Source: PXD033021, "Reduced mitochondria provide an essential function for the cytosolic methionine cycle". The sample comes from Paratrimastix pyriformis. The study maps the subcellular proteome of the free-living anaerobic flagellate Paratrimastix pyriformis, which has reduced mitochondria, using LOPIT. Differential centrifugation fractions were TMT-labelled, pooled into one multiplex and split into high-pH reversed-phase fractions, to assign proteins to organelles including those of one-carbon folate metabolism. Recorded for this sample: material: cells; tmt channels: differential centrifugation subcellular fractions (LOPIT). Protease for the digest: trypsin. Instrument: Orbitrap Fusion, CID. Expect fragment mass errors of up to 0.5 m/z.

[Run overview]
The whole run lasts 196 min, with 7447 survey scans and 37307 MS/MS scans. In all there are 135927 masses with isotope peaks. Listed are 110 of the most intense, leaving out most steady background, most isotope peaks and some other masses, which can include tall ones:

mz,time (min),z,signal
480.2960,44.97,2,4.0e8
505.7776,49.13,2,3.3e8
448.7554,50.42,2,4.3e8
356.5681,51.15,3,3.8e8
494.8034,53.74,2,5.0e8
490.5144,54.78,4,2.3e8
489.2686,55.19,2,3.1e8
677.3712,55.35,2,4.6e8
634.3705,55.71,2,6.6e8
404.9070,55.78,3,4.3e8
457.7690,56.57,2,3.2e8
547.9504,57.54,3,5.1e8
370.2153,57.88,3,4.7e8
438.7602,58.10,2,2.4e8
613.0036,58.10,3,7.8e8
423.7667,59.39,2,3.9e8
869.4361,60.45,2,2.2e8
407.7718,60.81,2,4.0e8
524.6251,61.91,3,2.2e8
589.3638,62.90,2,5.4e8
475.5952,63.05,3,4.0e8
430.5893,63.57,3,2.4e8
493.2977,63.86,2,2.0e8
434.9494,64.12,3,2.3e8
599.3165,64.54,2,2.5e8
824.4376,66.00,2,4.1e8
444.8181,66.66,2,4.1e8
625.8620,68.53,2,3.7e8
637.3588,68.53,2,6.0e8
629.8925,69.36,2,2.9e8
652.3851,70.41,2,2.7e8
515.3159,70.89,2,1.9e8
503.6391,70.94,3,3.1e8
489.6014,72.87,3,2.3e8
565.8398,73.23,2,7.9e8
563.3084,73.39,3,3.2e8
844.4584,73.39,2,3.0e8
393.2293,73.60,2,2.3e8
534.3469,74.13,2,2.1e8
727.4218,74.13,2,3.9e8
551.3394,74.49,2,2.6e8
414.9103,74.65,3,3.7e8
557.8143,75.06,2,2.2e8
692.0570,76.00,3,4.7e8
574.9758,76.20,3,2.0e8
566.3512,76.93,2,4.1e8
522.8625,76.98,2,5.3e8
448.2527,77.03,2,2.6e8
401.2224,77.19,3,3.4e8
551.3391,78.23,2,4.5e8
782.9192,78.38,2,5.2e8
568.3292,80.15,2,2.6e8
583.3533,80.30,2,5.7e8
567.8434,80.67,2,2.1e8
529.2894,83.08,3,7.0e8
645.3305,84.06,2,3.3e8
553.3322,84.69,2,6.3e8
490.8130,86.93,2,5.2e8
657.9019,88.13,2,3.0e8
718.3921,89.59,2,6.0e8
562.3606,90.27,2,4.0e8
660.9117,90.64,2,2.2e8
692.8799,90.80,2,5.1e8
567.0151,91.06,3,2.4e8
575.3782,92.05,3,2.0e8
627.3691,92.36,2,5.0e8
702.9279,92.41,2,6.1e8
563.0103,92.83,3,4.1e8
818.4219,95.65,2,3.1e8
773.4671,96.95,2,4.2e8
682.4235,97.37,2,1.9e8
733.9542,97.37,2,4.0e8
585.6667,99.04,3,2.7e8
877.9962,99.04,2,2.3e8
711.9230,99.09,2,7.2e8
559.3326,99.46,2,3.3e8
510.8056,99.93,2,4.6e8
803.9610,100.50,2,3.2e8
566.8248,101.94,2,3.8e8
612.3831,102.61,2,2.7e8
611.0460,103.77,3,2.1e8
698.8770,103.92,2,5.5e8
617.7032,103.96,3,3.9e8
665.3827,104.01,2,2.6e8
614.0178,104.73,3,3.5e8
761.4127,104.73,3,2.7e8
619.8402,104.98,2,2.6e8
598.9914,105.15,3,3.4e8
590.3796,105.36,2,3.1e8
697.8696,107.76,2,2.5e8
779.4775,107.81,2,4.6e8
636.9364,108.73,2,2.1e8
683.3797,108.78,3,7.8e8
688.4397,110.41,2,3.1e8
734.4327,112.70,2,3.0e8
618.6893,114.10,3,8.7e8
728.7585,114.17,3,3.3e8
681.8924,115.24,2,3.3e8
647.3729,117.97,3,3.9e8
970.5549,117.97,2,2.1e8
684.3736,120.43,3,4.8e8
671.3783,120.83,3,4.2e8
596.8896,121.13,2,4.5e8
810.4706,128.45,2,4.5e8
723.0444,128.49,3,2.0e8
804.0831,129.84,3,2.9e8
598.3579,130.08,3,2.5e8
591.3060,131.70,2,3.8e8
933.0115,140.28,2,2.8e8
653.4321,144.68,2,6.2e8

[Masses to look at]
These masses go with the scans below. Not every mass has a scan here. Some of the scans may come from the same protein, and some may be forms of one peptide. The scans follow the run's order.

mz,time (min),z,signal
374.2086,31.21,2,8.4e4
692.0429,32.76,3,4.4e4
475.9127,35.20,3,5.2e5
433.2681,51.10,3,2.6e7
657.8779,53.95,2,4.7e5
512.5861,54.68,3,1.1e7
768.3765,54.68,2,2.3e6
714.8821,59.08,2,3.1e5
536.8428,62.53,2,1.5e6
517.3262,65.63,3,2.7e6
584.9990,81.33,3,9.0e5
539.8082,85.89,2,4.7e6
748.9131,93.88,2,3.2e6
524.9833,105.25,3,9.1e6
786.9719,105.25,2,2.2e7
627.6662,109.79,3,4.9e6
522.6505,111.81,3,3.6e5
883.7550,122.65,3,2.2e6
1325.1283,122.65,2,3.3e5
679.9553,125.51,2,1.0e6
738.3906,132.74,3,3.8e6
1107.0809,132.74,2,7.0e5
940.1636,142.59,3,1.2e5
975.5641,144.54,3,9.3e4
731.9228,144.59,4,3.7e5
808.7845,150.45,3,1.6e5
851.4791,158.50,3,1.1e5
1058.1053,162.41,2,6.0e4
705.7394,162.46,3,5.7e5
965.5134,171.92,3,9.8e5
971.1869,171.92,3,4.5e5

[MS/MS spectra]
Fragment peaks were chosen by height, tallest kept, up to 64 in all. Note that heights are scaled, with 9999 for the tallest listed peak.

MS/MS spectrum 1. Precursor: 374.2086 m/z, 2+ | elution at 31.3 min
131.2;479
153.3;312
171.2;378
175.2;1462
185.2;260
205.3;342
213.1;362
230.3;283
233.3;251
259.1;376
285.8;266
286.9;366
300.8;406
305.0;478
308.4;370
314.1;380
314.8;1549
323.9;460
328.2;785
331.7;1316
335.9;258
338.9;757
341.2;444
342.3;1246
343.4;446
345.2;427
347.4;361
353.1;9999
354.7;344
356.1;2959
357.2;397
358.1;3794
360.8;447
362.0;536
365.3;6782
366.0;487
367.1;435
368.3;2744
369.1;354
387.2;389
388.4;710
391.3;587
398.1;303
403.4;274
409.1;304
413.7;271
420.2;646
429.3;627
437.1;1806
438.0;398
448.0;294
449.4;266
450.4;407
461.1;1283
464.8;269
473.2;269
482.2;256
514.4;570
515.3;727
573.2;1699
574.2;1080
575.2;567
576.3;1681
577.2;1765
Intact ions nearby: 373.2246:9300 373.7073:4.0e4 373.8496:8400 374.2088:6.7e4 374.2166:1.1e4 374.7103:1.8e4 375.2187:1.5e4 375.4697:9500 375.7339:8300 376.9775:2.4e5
Hits: no reliable match

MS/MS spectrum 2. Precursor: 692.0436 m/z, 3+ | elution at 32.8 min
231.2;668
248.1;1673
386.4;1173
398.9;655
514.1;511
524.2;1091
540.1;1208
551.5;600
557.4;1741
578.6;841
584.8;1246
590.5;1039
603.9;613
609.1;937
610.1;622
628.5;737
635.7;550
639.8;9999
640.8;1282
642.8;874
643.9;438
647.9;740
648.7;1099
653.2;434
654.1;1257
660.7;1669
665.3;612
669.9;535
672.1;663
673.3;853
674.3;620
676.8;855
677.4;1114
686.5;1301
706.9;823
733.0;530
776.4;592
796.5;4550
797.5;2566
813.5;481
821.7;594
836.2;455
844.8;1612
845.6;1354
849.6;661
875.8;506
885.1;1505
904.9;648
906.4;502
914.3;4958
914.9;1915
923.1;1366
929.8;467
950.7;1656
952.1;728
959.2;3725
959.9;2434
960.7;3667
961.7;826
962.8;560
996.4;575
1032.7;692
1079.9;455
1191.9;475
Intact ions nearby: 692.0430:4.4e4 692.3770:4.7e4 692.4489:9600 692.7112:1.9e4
Hits: no peptide assigned

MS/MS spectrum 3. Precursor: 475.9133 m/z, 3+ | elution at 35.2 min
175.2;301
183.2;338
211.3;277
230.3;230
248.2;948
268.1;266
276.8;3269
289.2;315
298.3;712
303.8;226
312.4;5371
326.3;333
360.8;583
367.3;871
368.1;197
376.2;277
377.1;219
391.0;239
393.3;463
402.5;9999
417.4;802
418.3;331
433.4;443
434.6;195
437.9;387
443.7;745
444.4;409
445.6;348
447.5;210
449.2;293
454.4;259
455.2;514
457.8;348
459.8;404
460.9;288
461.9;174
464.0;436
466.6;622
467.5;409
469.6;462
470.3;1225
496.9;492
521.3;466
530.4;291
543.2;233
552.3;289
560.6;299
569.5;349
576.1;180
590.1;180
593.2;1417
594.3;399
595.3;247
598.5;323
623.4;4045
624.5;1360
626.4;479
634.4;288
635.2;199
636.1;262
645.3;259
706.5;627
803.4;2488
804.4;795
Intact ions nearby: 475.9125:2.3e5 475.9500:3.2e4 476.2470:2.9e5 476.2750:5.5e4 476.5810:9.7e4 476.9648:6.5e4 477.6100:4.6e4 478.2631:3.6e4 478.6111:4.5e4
Hits: {"(tmt)-HQGAPIDTSDR": "99%"}
Source protein: Uncharacterized protein (PAPYR_9469, A0ABQ8UB37)
Assignments: y7^2+ 402.5; b4^2+ 312.4; b4 623.4; b3^2+ 276.8; y7 803.4; y5 593.2; b4 isotope 624.5; p-H2O^3+ 470.3; b2^2+ 248.2; b1 367.3; b6^2+ 417.4; y7 isotope 804.4; y5 isotope 594.3; y1 175.2; b3 552.3

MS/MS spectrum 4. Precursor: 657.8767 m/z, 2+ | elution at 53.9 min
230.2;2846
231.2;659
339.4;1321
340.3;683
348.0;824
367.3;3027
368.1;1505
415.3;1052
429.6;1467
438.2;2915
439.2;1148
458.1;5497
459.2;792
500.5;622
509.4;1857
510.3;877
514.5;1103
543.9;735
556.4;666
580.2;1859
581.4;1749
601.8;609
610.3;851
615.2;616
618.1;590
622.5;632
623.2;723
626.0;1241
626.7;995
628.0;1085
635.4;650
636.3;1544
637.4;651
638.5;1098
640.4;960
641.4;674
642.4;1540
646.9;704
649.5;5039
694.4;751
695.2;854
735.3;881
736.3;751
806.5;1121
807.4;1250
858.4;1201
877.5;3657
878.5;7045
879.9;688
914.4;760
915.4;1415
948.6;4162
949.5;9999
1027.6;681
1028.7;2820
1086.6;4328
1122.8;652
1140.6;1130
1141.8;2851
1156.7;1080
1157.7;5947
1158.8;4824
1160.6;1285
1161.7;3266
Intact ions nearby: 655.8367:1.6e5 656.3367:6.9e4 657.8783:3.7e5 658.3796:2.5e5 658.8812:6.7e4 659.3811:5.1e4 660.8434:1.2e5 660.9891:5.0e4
Hits: {"(tmt)-HAAANYGLLR": "95%"}
Source protein: Root hair defective 3 gtp-binding protein (PAPYR_8142, A0ABQ8UDQ5)
Assignments: y4 or b7^2+ 458.1; y9 948.6; y8 877.5; b1 367.3; b2 438.2; b4 580.2; b3 509.4; b2 isotope 439.2; b9 1140.6; y7 806.5; b8^2+ 514.5; y6 735.3; b5^2+ 348.0; b7 914.4; b5 694.4; b8 1027.6

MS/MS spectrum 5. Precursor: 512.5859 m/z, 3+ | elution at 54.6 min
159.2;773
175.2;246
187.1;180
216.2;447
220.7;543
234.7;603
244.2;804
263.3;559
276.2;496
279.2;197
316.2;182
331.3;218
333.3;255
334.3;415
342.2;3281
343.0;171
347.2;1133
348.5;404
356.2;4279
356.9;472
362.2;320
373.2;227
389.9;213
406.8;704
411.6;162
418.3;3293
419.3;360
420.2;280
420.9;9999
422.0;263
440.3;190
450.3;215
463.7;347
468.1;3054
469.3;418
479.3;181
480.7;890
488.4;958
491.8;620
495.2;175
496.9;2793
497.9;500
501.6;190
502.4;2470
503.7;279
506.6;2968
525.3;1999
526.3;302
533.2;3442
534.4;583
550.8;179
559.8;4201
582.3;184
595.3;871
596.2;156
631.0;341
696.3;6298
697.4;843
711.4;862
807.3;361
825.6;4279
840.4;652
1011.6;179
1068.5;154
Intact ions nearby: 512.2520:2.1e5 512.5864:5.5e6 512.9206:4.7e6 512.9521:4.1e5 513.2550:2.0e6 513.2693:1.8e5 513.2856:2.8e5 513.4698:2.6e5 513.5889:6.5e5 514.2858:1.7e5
Hits: {"(tmt)-THGWEYDAATR": "99%"}
Source protein: COP9 signalosome complex subunit 8 (PAPYR_8876, A0ABQ8UD86)
Assignments: b5^2+ 420.9; y6 696.3; b4^2+ 356.2; y7 825.6; b7^2+ 559.8; y5 533.2; y4 418.3; b6^2+ 502.4; b3 525.3; y3 347.2; b8^2+ 595.3; b4 711.4; y6 isotope 697.4; imm W 159.2; b5 840.4; b2^2+ 234.7; y5 isotope 534.4; b3^2+ 263.3; y2 276.2; y4 isotope 419.3; b9^2+ 631.0; b3 isotope 526.3; y1 175.2; b1 331.3; b2-H2O 450.3; y9 1068.5

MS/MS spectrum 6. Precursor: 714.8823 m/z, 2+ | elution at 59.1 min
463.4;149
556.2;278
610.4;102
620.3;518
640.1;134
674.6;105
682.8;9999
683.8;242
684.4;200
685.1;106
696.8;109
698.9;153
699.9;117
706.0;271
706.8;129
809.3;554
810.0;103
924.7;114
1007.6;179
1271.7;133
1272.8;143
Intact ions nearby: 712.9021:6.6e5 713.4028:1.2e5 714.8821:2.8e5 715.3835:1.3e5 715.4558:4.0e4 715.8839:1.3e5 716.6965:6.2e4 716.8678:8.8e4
Hits: {"(tmt)-QM(ox)DAQFSK(tmt)": "85%"}
Source protein: adenosine deaminase (PAPYR_4924, A0ABQ8UL16)
Assignments: y5 809.3; b3 620.3; p-H2O^2+ 706.0; y3 610.4

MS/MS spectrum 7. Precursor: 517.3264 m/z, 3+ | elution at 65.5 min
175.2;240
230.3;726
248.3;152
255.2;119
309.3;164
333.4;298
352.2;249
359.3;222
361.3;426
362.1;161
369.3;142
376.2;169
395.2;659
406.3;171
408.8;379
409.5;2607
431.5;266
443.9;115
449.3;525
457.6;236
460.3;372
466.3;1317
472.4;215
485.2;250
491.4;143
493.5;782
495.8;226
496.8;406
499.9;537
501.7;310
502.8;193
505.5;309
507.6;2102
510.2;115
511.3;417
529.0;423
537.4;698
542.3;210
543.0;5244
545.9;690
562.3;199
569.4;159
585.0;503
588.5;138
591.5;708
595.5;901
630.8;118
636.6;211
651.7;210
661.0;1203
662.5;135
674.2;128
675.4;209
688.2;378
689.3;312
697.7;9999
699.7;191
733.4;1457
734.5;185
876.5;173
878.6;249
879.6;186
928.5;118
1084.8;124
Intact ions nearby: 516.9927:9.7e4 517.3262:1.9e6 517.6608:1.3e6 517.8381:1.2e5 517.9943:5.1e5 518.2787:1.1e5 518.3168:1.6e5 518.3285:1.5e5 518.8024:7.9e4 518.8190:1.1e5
Hits: {"(tmt)-MVK(tmt)PVAPPPR": "99%"}
Source protein: COP9 signalosome complex subunit 8 (PAPYR_8876, A0ABQ8UD86)
Assignments: b6^2+ 543.0; b3^2+ 409.5; b5^2+ 507.6; y7 733.4; y4 466.3; y9^2+ 595.5; b7^2+ 591.5; y8^2+ 545.9; y4-NH3 449.3; b1 361.3; b2 460.3; a1 333.4; y3-NH3 352.2; y1 175.2; y7 isotope 734.5

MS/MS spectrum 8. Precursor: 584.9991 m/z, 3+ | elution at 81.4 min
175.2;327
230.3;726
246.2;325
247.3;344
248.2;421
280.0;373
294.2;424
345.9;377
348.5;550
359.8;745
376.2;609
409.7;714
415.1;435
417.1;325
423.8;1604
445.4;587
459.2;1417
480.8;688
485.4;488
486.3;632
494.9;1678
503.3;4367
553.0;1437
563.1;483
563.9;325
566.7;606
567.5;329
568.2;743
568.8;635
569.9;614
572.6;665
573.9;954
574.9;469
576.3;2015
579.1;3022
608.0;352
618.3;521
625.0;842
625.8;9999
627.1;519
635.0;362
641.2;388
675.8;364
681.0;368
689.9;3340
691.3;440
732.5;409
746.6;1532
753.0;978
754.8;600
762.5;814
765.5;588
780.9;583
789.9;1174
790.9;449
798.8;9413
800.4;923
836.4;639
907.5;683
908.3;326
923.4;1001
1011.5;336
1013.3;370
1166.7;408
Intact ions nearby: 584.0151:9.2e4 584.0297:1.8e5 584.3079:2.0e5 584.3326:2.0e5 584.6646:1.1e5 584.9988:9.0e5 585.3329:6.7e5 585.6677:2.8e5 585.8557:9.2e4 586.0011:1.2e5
Hits: {"(tmt)-K(tmt)MQAAFDQLSR": "99%"}
Source protein: Eukaryotic translation initiation factor 5 (PAPYR_3947, A0ABQ8UN48)
Assignments: b7^2+ 625.8; y4 503.3; b8^2+ 689.9; p-H2O^3+ 579.1; b5^2+ 494.9; b3^2+ 423.8; b9^2+ 746.6; b4^2+ 459.2; b10^2+ 789.9; y8 907.5; y7 836.4; y6 765.5; y5 618.3; y4-H2O 485.4; y10 1166.7; y1 175.2

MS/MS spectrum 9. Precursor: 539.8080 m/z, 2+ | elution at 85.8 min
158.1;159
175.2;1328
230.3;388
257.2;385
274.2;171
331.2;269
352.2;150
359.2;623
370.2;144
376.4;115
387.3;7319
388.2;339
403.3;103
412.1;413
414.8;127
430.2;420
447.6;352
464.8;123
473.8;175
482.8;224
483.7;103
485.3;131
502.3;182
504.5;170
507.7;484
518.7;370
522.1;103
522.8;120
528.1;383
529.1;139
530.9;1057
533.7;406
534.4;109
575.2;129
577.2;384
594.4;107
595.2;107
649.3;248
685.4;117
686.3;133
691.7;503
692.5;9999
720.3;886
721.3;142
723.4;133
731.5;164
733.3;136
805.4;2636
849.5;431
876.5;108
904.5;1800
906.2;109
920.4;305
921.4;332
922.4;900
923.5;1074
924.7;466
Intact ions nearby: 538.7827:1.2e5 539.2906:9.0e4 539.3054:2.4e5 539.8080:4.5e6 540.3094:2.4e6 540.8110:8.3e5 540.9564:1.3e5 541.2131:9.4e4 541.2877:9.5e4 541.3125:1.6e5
Hits: {"(tmt)-EAFDIVR": "99%"}
Source protein: adenosine deaminase (PAPYR_4924, A0ABQ8UL16)
Assignments: b4 692.5; y3 387.3; b5 805.4; b6 904.5; y1 175.2; p-H2O^2+ 530.9; y6 720.3; b1 359.2; b2 430.2; b2-H2O 412.1; y2-NH3 257.2; b3 577.2; y3 isotope 388.2; a1 331.2; y5 649.3; y6 isotope 721.3

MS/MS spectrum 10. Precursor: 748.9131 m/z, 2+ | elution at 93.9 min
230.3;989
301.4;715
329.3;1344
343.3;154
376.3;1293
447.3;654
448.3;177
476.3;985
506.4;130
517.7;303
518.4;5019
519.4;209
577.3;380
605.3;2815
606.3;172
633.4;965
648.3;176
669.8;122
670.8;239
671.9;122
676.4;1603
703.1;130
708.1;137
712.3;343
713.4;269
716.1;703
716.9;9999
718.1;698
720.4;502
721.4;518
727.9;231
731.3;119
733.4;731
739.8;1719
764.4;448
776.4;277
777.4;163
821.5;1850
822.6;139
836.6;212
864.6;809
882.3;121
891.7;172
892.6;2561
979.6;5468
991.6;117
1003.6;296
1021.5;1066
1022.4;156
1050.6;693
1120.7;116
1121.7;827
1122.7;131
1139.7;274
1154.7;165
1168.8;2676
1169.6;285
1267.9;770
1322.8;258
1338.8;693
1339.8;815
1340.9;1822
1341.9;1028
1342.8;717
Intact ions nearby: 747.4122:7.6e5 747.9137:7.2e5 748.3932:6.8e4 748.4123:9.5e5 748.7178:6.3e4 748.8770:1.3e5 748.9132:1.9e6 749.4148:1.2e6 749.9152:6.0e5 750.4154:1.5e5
Hits: {"(tmt)-VFEAGMDAAK(tmt)": "99%"}
Source protein: Eukaryotic translation initiation factor 5 (PAPYR_3947, A0ABQ8UN48)
Assignments: b7 979.6; y3 518.4; b3 605.3; y9 1168.8; y7 892.6; y6 821.5; p-H2O^2+ 739.8; b4 676.4; b1 329.3; y1 376.3; y8 1021.5; b2 476.3; y4 633.4; b9 1121.7; b6 864.6; b5 733.4; a1 301.4; b8 1050.6; y2 447.3; y5 764.4; a3 577.3; y8-H2O 1003.6; a6 836.6; y3 isotope 519.4; b3 isotope 606.3; y8 isotope 1022.4; y6 isotope 822.6; b9 isotope 1122.7

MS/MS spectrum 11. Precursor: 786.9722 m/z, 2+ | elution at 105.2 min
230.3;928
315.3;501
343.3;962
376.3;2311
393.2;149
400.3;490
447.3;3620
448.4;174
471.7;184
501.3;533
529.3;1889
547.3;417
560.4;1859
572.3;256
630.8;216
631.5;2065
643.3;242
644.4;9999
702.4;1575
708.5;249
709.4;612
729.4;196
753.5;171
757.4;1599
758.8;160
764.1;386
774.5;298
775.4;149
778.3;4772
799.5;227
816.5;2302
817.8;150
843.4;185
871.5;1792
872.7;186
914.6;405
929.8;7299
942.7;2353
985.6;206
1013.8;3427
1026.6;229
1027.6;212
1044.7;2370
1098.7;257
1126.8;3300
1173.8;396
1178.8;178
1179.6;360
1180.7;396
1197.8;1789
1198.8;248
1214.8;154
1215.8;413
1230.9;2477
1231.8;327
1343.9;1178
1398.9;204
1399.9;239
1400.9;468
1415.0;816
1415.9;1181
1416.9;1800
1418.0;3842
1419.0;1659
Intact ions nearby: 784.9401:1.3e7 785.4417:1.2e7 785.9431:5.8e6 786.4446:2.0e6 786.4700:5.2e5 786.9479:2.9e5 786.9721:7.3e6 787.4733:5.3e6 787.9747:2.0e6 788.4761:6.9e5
Hits: {"(tmt)-LGEDINAAIAK(tmt)": "99%"}
Source protein: COP9 signalosome complex subunit 8 (PAPYR_8876, A0ABQ8UD86)
Assignments: b4 644.4; y7 929.8; p-H2O^2+ 778.3; y2 447.3; b8 1013.8; b9 1126.8; y10 1230.9; y8 1044.7; b7 942.7; y1 376.3; y6 816.5; y4 631.5; b3 529.3; y3 560.4; b6 871.5; b10 1197.8; b5 757.4; y5 702.4; b1 343.3; a3 501.3; a1 315.3; b2 400.3; a7 914.6; y9 1173.8; b10-NH3 1180.7; b10-H2O 1179.6; y10 isotope 1231.8; a9 1098.7; b10 isotope 1198.8; y8-H2O 1026.6; y6-NH3 799.5; a8 985.6; y2 isotope 448.4

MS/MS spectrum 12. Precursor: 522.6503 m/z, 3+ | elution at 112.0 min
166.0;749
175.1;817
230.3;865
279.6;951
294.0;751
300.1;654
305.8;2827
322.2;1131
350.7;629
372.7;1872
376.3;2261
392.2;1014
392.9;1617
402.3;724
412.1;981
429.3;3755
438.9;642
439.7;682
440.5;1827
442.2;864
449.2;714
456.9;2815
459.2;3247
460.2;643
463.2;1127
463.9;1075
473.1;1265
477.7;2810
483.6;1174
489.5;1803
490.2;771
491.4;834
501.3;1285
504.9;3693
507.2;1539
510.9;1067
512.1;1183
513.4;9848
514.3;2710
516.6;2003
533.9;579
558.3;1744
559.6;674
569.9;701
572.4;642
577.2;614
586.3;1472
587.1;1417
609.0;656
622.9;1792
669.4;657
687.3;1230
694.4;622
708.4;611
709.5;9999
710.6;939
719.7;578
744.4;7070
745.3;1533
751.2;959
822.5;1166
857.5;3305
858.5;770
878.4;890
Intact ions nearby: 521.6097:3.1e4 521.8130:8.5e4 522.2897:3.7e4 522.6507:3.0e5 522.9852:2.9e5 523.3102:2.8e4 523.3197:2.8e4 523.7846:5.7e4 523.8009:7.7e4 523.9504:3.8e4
Hits: {"(tmt)-LVAPVLGEVHFR": "99%"}
Source protein: F-box domain-containing protein (PAPYR_1705, A0ABQ8UVL5)
Assignments: b5 709.5; b3 513.4; y6 744.4; y7^2+ 429.3; b8^2+ 504.9; y7 857.5; y3 459.2; b3 isotope 514.3; p-H2O^3+ 516.6; y6^2+ 372.7; b7^2+ 440.5; b10^2+ 622.9; y4 558.3; y6 isotope 745.3; y5 687.3; b6 822.5; y2 322.2; y4^2+ 279.6; b5 isotope 710.6; y3^2+ 230.3; b2 or y3-NH3 442.2; y1 175.1; y7 isotope 858.5; y5-H2O 669.4; y3 isotope 460.2

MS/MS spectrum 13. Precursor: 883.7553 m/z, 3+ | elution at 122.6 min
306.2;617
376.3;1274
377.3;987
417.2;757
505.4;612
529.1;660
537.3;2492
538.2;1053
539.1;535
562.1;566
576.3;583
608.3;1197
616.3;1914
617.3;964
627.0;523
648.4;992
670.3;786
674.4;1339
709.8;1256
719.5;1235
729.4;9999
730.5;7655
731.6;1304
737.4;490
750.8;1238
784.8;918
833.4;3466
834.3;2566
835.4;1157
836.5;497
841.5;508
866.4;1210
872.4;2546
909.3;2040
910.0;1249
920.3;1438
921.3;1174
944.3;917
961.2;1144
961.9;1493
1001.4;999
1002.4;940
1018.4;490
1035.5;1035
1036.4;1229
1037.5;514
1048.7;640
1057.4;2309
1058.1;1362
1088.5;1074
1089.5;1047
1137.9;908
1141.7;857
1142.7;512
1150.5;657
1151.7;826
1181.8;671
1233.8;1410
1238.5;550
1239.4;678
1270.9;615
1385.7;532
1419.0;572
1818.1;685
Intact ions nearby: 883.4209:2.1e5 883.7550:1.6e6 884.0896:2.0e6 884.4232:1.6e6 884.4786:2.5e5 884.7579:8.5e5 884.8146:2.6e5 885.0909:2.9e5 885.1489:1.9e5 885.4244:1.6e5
Hits: {"(tmt)-SWIIPGGSIEETDDSPQAC(cam)AMR": "90%"}
Source protein: Nudix hydrolase domain-containing protein (PAPYR_3430, A0ABQ8USA1)
Assignments: b4 729.4; y7 833.4; y4 537.3; b18^2+ 1057.4; b15^2+ 909.3; b3 616.3; y8 920.3; b12^2+ 750.8; y5 608.3; y18^2+ 961.2; y4 isotope 538.2; y9 1035.5; b3 isotope 617.3; y7^2+ 417.2; y10 1150.5; y2 306.2; b21^2+ 1238.5; y9-NH3 1018.4

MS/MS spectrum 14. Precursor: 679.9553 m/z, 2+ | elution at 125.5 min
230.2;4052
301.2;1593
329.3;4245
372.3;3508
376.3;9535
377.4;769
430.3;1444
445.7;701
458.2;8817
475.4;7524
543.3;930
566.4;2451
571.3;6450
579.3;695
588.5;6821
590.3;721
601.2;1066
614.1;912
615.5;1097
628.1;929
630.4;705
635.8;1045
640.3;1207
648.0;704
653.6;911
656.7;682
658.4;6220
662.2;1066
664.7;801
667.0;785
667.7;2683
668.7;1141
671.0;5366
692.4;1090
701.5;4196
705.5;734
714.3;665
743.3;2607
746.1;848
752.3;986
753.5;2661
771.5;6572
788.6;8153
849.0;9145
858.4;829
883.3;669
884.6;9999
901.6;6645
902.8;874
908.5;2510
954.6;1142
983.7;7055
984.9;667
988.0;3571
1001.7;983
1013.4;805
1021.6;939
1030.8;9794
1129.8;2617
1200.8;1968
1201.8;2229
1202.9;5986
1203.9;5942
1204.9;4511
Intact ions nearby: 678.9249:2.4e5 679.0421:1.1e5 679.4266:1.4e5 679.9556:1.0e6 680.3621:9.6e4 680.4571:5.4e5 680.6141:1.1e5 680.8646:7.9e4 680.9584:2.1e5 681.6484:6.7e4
Hits: {"(tmt)-VELSLLVK(tmt)": "99%"}
Source protein: Eukaryotic translation initiation factor 5 (PAPYR_3947, A0ABQ8UN48)
Assignments: b6 884.6; y7 1030.8; y1 376.3; b2 458.2; y5 788.6; y2 475.4; b7 983.7; y3 588.5; y6 901.6; b5 771.5; b3 571.3; b4 658.4; p-H2O^2+ 671.0; b1 329.3; y4 701.5; b5-H2O 753.5; a1 301.2; a2 430.3; a3 543.3; y6 isotope 902.8; y1 isotope 377.4; a4 630.4

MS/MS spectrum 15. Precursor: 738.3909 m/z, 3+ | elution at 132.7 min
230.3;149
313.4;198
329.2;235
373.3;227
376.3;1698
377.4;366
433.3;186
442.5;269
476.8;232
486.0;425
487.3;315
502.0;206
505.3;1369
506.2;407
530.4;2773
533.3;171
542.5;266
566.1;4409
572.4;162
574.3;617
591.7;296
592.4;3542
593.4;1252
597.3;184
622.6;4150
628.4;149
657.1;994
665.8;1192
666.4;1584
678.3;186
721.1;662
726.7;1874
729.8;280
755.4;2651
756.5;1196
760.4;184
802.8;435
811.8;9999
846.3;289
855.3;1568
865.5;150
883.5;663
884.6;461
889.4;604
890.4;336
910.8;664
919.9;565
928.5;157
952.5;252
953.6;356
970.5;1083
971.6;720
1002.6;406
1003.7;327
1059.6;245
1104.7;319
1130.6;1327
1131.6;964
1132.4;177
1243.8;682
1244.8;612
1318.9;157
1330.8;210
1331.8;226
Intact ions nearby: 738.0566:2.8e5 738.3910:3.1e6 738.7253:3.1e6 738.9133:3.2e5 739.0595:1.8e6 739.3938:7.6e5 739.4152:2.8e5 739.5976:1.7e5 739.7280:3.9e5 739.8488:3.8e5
Hits: {"(tmt)-YFGYELGALSQYSEK(tmt)": "99%"}
Source protein: Eukaryotic translation initiation factor 5 (PAPYR_3947, A0ABQ8UN48)
Assignments: b12^2+ 811.8; b8^2+ 566.1; b9^2+ 622.6; y3 592.4; b7^2+ 530.4; y4 755.4; y1 376.3; b13^2+ 855.3; y2 505.3; b8 1130.6; y3 isotope 593.4; y4 isotope 756.5; b10^2+ 665.8; y6 970.5; b10-H2O^2+ 657.1; b8 isotope 1131.6; y6 isotope 971.6; b9 1243.8; y5 883.5; y3-H2O 574.3; b9 isotope 1244.8; b5 889.4; y5 isotope 884.6; y6^2+ 486.0; y2 isotope 506.2; b6 1002.6; y1 isotope 377.4; y6-NH3 953.6; b5 isotope 890.4; b6 isotope 1003.7; y2-H2O 487.3; y7^2+ 542.5; y6-H2O 952.5; b7 1059.6; b10 1330.8; b3 597.3; b4 760.4

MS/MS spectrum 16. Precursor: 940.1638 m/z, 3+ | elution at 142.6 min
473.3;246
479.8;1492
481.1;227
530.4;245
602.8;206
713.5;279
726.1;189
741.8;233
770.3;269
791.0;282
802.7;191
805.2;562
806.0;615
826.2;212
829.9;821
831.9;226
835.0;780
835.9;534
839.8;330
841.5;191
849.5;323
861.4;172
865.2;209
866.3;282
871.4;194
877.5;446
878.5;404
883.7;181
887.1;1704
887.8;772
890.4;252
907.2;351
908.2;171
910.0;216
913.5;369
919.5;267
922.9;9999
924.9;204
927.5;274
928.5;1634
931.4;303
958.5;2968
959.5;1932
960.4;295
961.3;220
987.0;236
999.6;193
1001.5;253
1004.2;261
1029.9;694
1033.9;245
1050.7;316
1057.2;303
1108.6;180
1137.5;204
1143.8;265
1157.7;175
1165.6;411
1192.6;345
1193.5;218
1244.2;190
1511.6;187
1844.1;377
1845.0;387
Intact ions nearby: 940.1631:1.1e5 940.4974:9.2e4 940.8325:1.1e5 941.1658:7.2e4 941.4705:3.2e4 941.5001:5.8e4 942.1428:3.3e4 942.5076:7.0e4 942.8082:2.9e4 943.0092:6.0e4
Hits: no reliable match

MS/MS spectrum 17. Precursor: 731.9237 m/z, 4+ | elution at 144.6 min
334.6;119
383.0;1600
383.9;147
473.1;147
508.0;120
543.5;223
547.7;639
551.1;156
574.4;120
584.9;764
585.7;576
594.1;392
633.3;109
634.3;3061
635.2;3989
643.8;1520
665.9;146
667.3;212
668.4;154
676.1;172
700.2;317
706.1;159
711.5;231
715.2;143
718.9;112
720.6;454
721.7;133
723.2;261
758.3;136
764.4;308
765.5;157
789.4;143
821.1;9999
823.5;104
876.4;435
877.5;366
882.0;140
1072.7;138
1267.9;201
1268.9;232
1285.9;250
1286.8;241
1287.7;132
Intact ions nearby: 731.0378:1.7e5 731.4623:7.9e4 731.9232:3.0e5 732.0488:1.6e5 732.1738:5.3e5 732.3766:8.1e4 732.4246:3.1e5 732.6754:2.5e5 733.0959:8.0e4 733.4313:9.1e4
Hits: {"(tmt)-IVQALEMATVPPQGLPQASPPPPK(tmt)": "90%"}
Source protein: Eukaryotic translation initiation factor 5 (PAPYR_3947, A0ABQ8UN48)
Assignments: y5^2+ 383.0; b10^2+ 643.8; y5 764.4; y12^2+ 723.2; b10 1285.9; b10 isotope 1286.8; b8^2+ 543.5; y4 667.3; y5 isotope 765.5

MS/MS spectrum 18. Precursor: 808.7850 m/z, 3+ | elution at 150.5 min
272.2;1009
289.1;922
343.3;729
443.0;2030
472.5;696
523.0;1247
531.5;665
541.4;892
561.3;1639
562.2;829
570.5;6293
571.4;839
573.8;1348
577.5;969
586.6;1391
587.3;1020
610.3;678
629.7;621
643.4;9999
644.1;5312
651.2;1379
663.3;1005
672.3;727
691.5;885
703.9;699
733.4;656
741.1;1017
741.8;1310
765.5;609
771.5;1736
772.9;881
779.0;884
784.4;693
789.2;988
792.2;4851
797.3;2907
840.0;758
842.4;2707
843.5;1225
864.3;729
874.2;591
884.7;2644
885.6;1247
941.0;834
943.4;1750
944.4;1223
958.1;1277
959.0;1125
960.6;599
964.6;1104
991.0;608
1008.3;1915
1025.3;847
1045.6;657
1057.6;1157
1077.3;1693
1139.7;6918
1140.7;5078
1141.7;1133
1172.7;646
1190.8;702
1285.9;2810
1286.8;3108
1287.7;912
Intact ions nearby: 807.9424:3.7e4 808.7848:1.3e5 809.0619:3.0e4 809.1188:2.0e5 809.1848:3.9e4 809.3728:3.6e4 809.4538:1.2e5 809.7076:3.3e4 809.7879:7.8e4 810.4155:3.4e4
Hits: {"(tmt)-LTLTLIC(cam)QLPVTPTDADAPR": "99%"}
Source protein: F-box domain-containing protein (PAPYR_1705, A0ABQ8UVL5)
Assignments: b9^2+ 643.4; y11 1139.7; y11^2+ 570.5; y6 644.1; y11 isotope 1140.7; b12^2+ 792.2; b9 1285.9; y8 842.4; b6 884.7; b6^2+ 443.0; y9 943.4; b5 771.5; b18^2+ 1077.3; b11^2+ 741.8; b6 isotope 885.6; y8 isotope 843.5; y9 isotope 944.4; y2 272.2; y9^2+ 472.5; b8 1172.7; y18^2+ 991.0

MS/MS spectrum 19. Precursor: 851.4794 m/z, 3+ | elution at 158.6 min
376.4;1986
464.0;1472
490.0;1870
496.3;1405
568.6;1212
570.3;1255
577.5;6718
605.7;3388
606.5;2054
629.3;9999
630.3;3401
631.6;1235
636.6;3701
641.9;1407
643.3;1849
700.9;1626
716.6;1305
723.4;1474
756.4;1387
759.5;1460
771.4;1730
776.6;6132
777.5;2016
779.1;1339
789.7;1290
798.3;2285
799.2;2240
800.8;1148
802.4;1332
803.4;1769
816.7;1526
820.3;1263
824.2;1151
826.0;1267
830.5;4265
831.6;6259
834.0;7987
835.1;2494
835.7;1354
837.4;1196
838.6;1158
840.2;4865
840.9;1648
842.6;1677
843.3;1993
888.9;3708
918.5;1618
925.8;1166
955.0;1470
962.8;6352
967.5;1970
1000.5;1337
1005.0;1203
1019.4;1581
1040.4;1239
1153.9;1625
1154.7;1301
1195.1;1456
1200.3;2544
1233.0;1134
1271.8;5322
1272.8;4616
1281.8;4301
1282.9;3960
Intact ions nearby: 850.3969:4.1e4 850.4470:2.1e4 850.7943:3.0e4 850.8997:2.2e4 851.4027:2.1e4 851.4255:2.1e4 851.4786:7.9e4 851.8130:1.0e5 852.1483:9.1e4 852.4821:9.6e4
Hits: {"(tmt)-VAAVDALGNIGAPAGQAAFPMLLR": "90%"}
Source protein: Uncharacterized protein (PAPYR_2431, A0ABQ8UTG7)
Assignments: y5 629.3; b19^2+ 962.8; y6 776.6; y12 1271.8; y12 isotope 1272.8; b12 1281.8; b12 isotope 1282.9; b18^2+ 888.9; y12^2+ 636.6; y5 isotope 630.3; y6 isotope 777.5; y17^2+ 842.6; b10 1153.9; y8 918.5; y6-NH3 759.5; b6 756.4; b14-H2O^2+ 716.6; b10 isotope 1154.7; b4 570.3

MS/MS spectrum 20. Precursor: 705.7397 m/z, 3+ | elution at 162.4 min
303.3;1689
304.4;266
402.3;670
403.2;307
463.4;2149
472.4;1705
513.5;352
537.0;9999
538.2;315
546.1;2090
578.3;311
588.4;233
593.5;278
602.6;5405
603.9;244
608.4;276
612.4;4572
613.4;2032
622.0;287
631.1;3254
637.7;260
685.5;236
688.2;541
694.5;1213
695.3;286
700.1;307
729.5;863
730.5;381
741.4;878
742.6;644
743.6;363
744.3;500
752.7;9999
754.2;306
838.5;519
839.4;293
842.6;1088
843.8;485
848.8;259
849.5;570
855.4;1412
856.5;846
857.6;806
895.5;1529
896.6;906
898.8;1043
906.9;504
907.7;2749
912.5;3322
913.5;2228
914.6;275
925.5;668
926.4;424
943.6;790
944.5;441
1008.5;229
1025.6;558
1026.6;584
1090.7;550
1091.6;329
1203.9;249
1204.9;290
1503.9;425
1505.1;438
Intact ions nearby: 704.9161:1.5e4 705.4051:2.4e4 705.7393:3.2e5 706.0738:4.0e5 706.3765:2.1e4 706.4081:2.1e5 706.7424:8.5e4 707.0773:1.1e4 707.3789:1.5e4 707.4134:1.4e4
Hits: {"(tmt)-LESAVLTFLGNEPLVQR": "99%"}
Source protein: Uncharacterized protein (PAPYR_2431, A0ABQ8UTG7)
Assignments: b8-H2O^2+ 537.0; b12^2+ 752.7; b9^2+ 602.6; y5 612.4; y8 912.5; b10^2+ 631.1; y8 isotope 913.5; b8^2+ 546.1; y5 isotope 613.4; b2 or b7^2+ 472.4; y2 303.3; y8-NH3 895.5; y7 855.4; b6 842.6; y8-NH3 isotope 896.6; y6 741.4; b5 729.5; y7 isotope 856.5; b7 943.6; y3 402.3; b7-H2O 925.5; y9 1025.6; b8 1090.7; y7-NH3 838.5; b7 isotope 944.5; b12 isotope 1505.1; b12 1503.9; b7-H2O isotope 926.4; b5 isotope 730.5; y9^2+ 513.5; b8 isotope 1091.6; y7-NH3 isotope 839.4; b10-H2O^2+ 622.0; b9-H2O^2+ 593.5; b9 1203.9

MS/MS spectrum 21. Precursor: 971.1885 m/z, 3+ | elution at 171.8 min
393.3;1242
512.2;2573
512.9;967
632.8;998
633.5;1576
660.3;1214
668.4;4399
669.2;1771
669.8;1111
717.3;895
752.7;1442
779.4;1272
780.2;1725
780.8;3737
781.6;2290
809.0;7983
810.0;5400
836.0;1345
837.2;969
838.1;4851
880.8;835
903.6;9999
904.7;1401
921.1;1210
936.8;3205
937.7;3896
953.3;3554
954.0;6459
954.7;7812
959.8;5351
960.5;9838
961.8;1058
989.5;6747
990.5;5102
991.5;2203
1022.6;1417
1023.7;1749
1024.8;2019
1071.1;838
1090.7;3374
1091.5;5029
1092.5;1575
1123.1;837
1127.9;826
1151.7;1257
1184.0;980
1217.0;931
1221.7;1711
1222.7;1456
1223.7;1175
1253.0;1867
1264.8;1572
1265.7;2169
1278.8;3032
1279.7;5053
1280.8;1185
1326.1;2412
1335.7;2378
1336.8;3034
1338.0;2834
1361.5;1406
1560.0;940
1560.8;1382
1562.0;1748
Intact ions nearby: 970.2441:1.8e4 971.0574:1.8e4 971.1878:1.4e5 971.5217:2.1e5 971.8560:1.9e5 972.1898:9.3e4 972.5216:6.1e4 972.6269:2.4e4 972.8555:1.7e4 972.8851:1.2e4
Hits: {"(tmt)-SYTVVSIGDIAPALGM(ox)TPDEALAFAR at M+1": "80%"}
Source protein: COP9 signalosome complex subunit 8 (PAPYR_8876, A0ABQ8UD86), if the peptide is right
Assignments: b14^2+ 809.0; y9 989.5; y9 isotope 990.5; y10 1090.7; b11 1335.7; b10 1264.8; b13^2+ 752.7; b5 779.4; b9 1151.7; y3 393.3; b17^2+ 961.8; b20-H2O^2+ 1123.1; y17^2+ 880.8

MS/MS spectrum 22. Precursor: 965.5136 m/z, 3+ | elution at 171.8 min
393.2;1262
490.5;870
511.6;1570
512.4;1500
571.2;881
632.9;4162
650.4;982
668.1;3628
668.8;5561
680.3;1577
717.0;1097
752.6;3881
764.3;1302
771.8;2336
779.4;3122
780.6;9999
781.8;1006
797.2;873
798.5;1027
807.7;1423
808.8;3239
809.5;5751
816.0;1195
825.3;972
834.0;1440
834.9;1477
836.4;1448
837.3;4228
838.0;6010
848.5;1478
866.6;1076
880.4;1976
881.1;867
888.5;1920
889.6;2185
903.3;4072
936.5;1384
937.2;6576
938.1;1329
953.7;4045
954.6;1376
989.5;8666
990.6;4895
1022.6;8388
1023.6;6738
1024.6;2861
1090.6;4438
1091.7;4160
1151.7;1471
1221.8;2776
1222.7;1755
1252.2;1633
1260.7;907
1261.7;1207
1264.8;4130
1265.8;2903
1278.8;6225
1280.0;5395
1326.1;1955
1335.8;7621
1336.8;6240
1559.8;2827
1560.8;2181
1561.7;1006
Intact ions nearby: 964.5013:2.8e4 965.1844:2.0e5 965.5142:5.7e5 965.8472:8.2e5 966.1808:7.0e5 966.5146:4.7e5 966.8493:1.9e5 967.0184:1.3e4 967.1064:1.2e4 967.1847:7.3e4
Hits: {"(tmt)-SYTVVSIGDIAPALGMTPDEALAFAR": "90%"}
Source protein: COP9 signalosome complex subunit 8 (PAPYR_8876, A0ABQ8UD86)
Assignments: y15^2+ 780.6; y9 989.5; b11 1335.8; b11 isotope 1336.8; y12 1278.8; b15^2+ 838.0; y12 isotope 1280.0; y9 isotope 990.6; y10 1090.6; b10 1264.8; b16^2+ 903.3; b17^2+ 953.7; b13^2+ 752.6; b14^2+ 808.8; b5 779.4; b10 isotope 1265.8; y15 1559.8; y11 1221.8; y15 isotope 1560.8; y11 isotope 1222.7; b4 680.3; b6-H2O 848.5; b9 1151.7; y3 393.2; y12-NH3 1261.7; y16^2+ 816.0; b6 866.6; y12-H2O 1260.7; b7^2+ 490.5

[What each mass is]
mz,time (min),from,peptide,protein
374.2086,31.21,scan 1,unassigned,-
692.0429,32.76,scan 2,unassigned,-
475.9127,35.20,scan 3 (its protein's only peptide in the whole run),(tmt)-HQGAPIDTSDR,Uncharacterized protein (A0ABQ8UB37) (rests on one peptide)
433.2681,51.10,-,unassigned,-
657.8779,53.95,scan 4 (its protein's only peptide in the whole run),(tmt)-HAAANYGLLR,Root hair defective 3 gtp-binding protein (A0ABQ8UDQ5) (rests on one peptide)
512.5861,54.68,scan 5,(tmt)-THGWEYDAATR,COP9 signalosome complex subunit 8 (A0ABQ8UD86)
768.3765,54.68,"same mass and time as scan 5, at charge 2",(tmt)-THGWEYDAATR,COP9 signalosome complex subunit 8 (A0ABQ8UD86)
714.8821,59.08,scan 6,(tmt)-QM(ox)DAQFSK(tmt),adenosine deaminase (A0ABQ8UL16)
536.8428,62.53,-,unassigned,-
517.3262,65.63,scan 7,(tmt)-MVK(tmt)PVAPPPR,COP9 signalosome complex subunit 8 (A0ABQ8UD86)
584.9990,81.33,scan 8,(tmt)-K(tmt)MQAAFDQLSR,Eukaryotic translation initiation factor 5 (A0ABQ8UN48)
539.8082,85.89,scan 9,(tmt)-EAFDIVR,adenosine deaminase (A0ABQ8UL16)
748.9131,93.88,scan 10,(tmt)-VFEAGMDAAK(tmt),Eukaryotic translation initiation factor 5 (A0ABQ8UN48)
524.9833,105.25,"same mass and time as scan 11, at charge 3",(tmt)-LGEDINAAIAK(tmt),COP9 signalosome complex subunit 8 (A0ABQ8UD86)
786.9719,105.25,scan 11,(tmt)-LGEDINAAIAK(tmt),COP9 signalosome complex subunit 8 (A0ABQ8UD86)
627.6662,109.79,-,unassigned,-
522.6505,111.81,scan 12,(tmt)-LVAPVLGEVHFR,F-box domain-containing protein (A0ABQ8UVL5)
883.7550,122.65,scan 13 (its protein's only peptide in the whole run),(tmt)-SWIIPGGSIEETDDSPQAC(cam)AMR,Nudix hydrolase domain-containing protein (A0ABQ8USA1) (rests on one peptide)
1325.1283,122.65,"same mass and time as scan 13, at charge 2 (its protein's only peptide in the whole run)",(tmt)-SWIIPGGSIEETDDSPQAC(cam)AMR,Nudix hydrolase domain-containing protein (A0ABQ8USA1) (rests on one peptide)
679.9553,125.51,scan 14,(tmt)-VELSLLVK(tmt),Eukaryotic translation initiation factor 5 (A0ABQ8UN48)
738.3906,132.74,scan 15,(tmt)-YFGYELGALSQYSEK(tmt),Eukaryotic translation initiation factor 5 (A0ABQ8UN48)
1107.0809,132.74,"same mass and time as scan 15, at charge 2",(tmt)-YFGYELGALSQYSEK(tmt),Eukaryotic translation initiation factor 5 (A0ABQ8UN48)
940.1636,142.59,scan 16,unassigned,-
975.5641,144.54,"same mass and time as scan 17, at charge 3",(tmt)-IVQALEMATVPPQGLPQASPPPPK(tmt),Eukaryotic translation initiation factor 5 (A0ABQ8UN48)
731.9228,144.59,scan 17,(tmt)-IVQALEMATVPPQGLPQASPPPPK(tmt),Eukaryotic translation initiation factor 5 (A0ABQ8UN48)
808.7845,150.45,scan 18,(tmt)-LTLTLIC(cam)QLPVTPTDADAPR,F-box domain-containing protein (A0ABQ8UVL5)
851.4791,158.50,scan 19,(tmt)-VAAVDALGNIGAPAGQAAFPMLLR,Uncharacterized protein (A0ABQ8UTG7)
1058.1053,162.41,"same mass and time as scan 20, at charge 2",(tmt)-LESAVLTFLGNEPLVQR,Uncharacterized protein (A0ABQ8UTG7)
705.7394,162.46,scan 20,(tmt)-LESAVLTFLGNEPLVQR,Uncharacterized protein (A0ABQ8UTG7)
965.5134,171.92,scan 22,(tmt)-SYTVVSIGDIAPALGMTPDEALAFAR,COP9 signalosome complex subunit 8 (A0ABQ8UD86)
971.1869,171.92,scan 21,(tmt)-SYTVVSIGDIAPALGM(ox)TPDEALAFAR at M+1 (uncertain),"COP9 signalosome complex subunit 8 (A0ABQ8UD86), if the peptide is right"

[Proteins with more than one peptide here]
- Scans 5, 7, 11 and 22: 4 peptides of COP9 signalosome complex subunit 8 (PAPYR_8876, A0ABQ8UD86). These scans cover residues 7-17 and 131-177 of its 200 residues. Scan 21 may belong here too.
- Scans 6 and 9: 2 peptides of adenosine deaminase (PAPYR_4924, A0ABQ8UL16). These scans cover residues 158-165 and 198-204 of its 885 residues.
- Scans 8, 10, 14, 15 and 17: 5 peptides of Eukaryotic translation initiation factor 5 (PAPYR_3947, A0ABQ8UN48). These scans cover residues 180-187, 366-389, 914-924, 1093-1107 and 1322-1331 of its 1515 residues.
- Scans 12 and 18: 2 peptides of F-box domain-containing protein (PAPYR_1705, A0ABQ8UVL5). These scans cover residues 644-663 and 1468-1479 of its 2128 residues.
- Scans 19 and 20: 2 peptides of Uncharacterized protein (PAPYR_2431, A0ABQ8UTG7). These scans cover residues 280-296 and 559-582 of its 754 residues.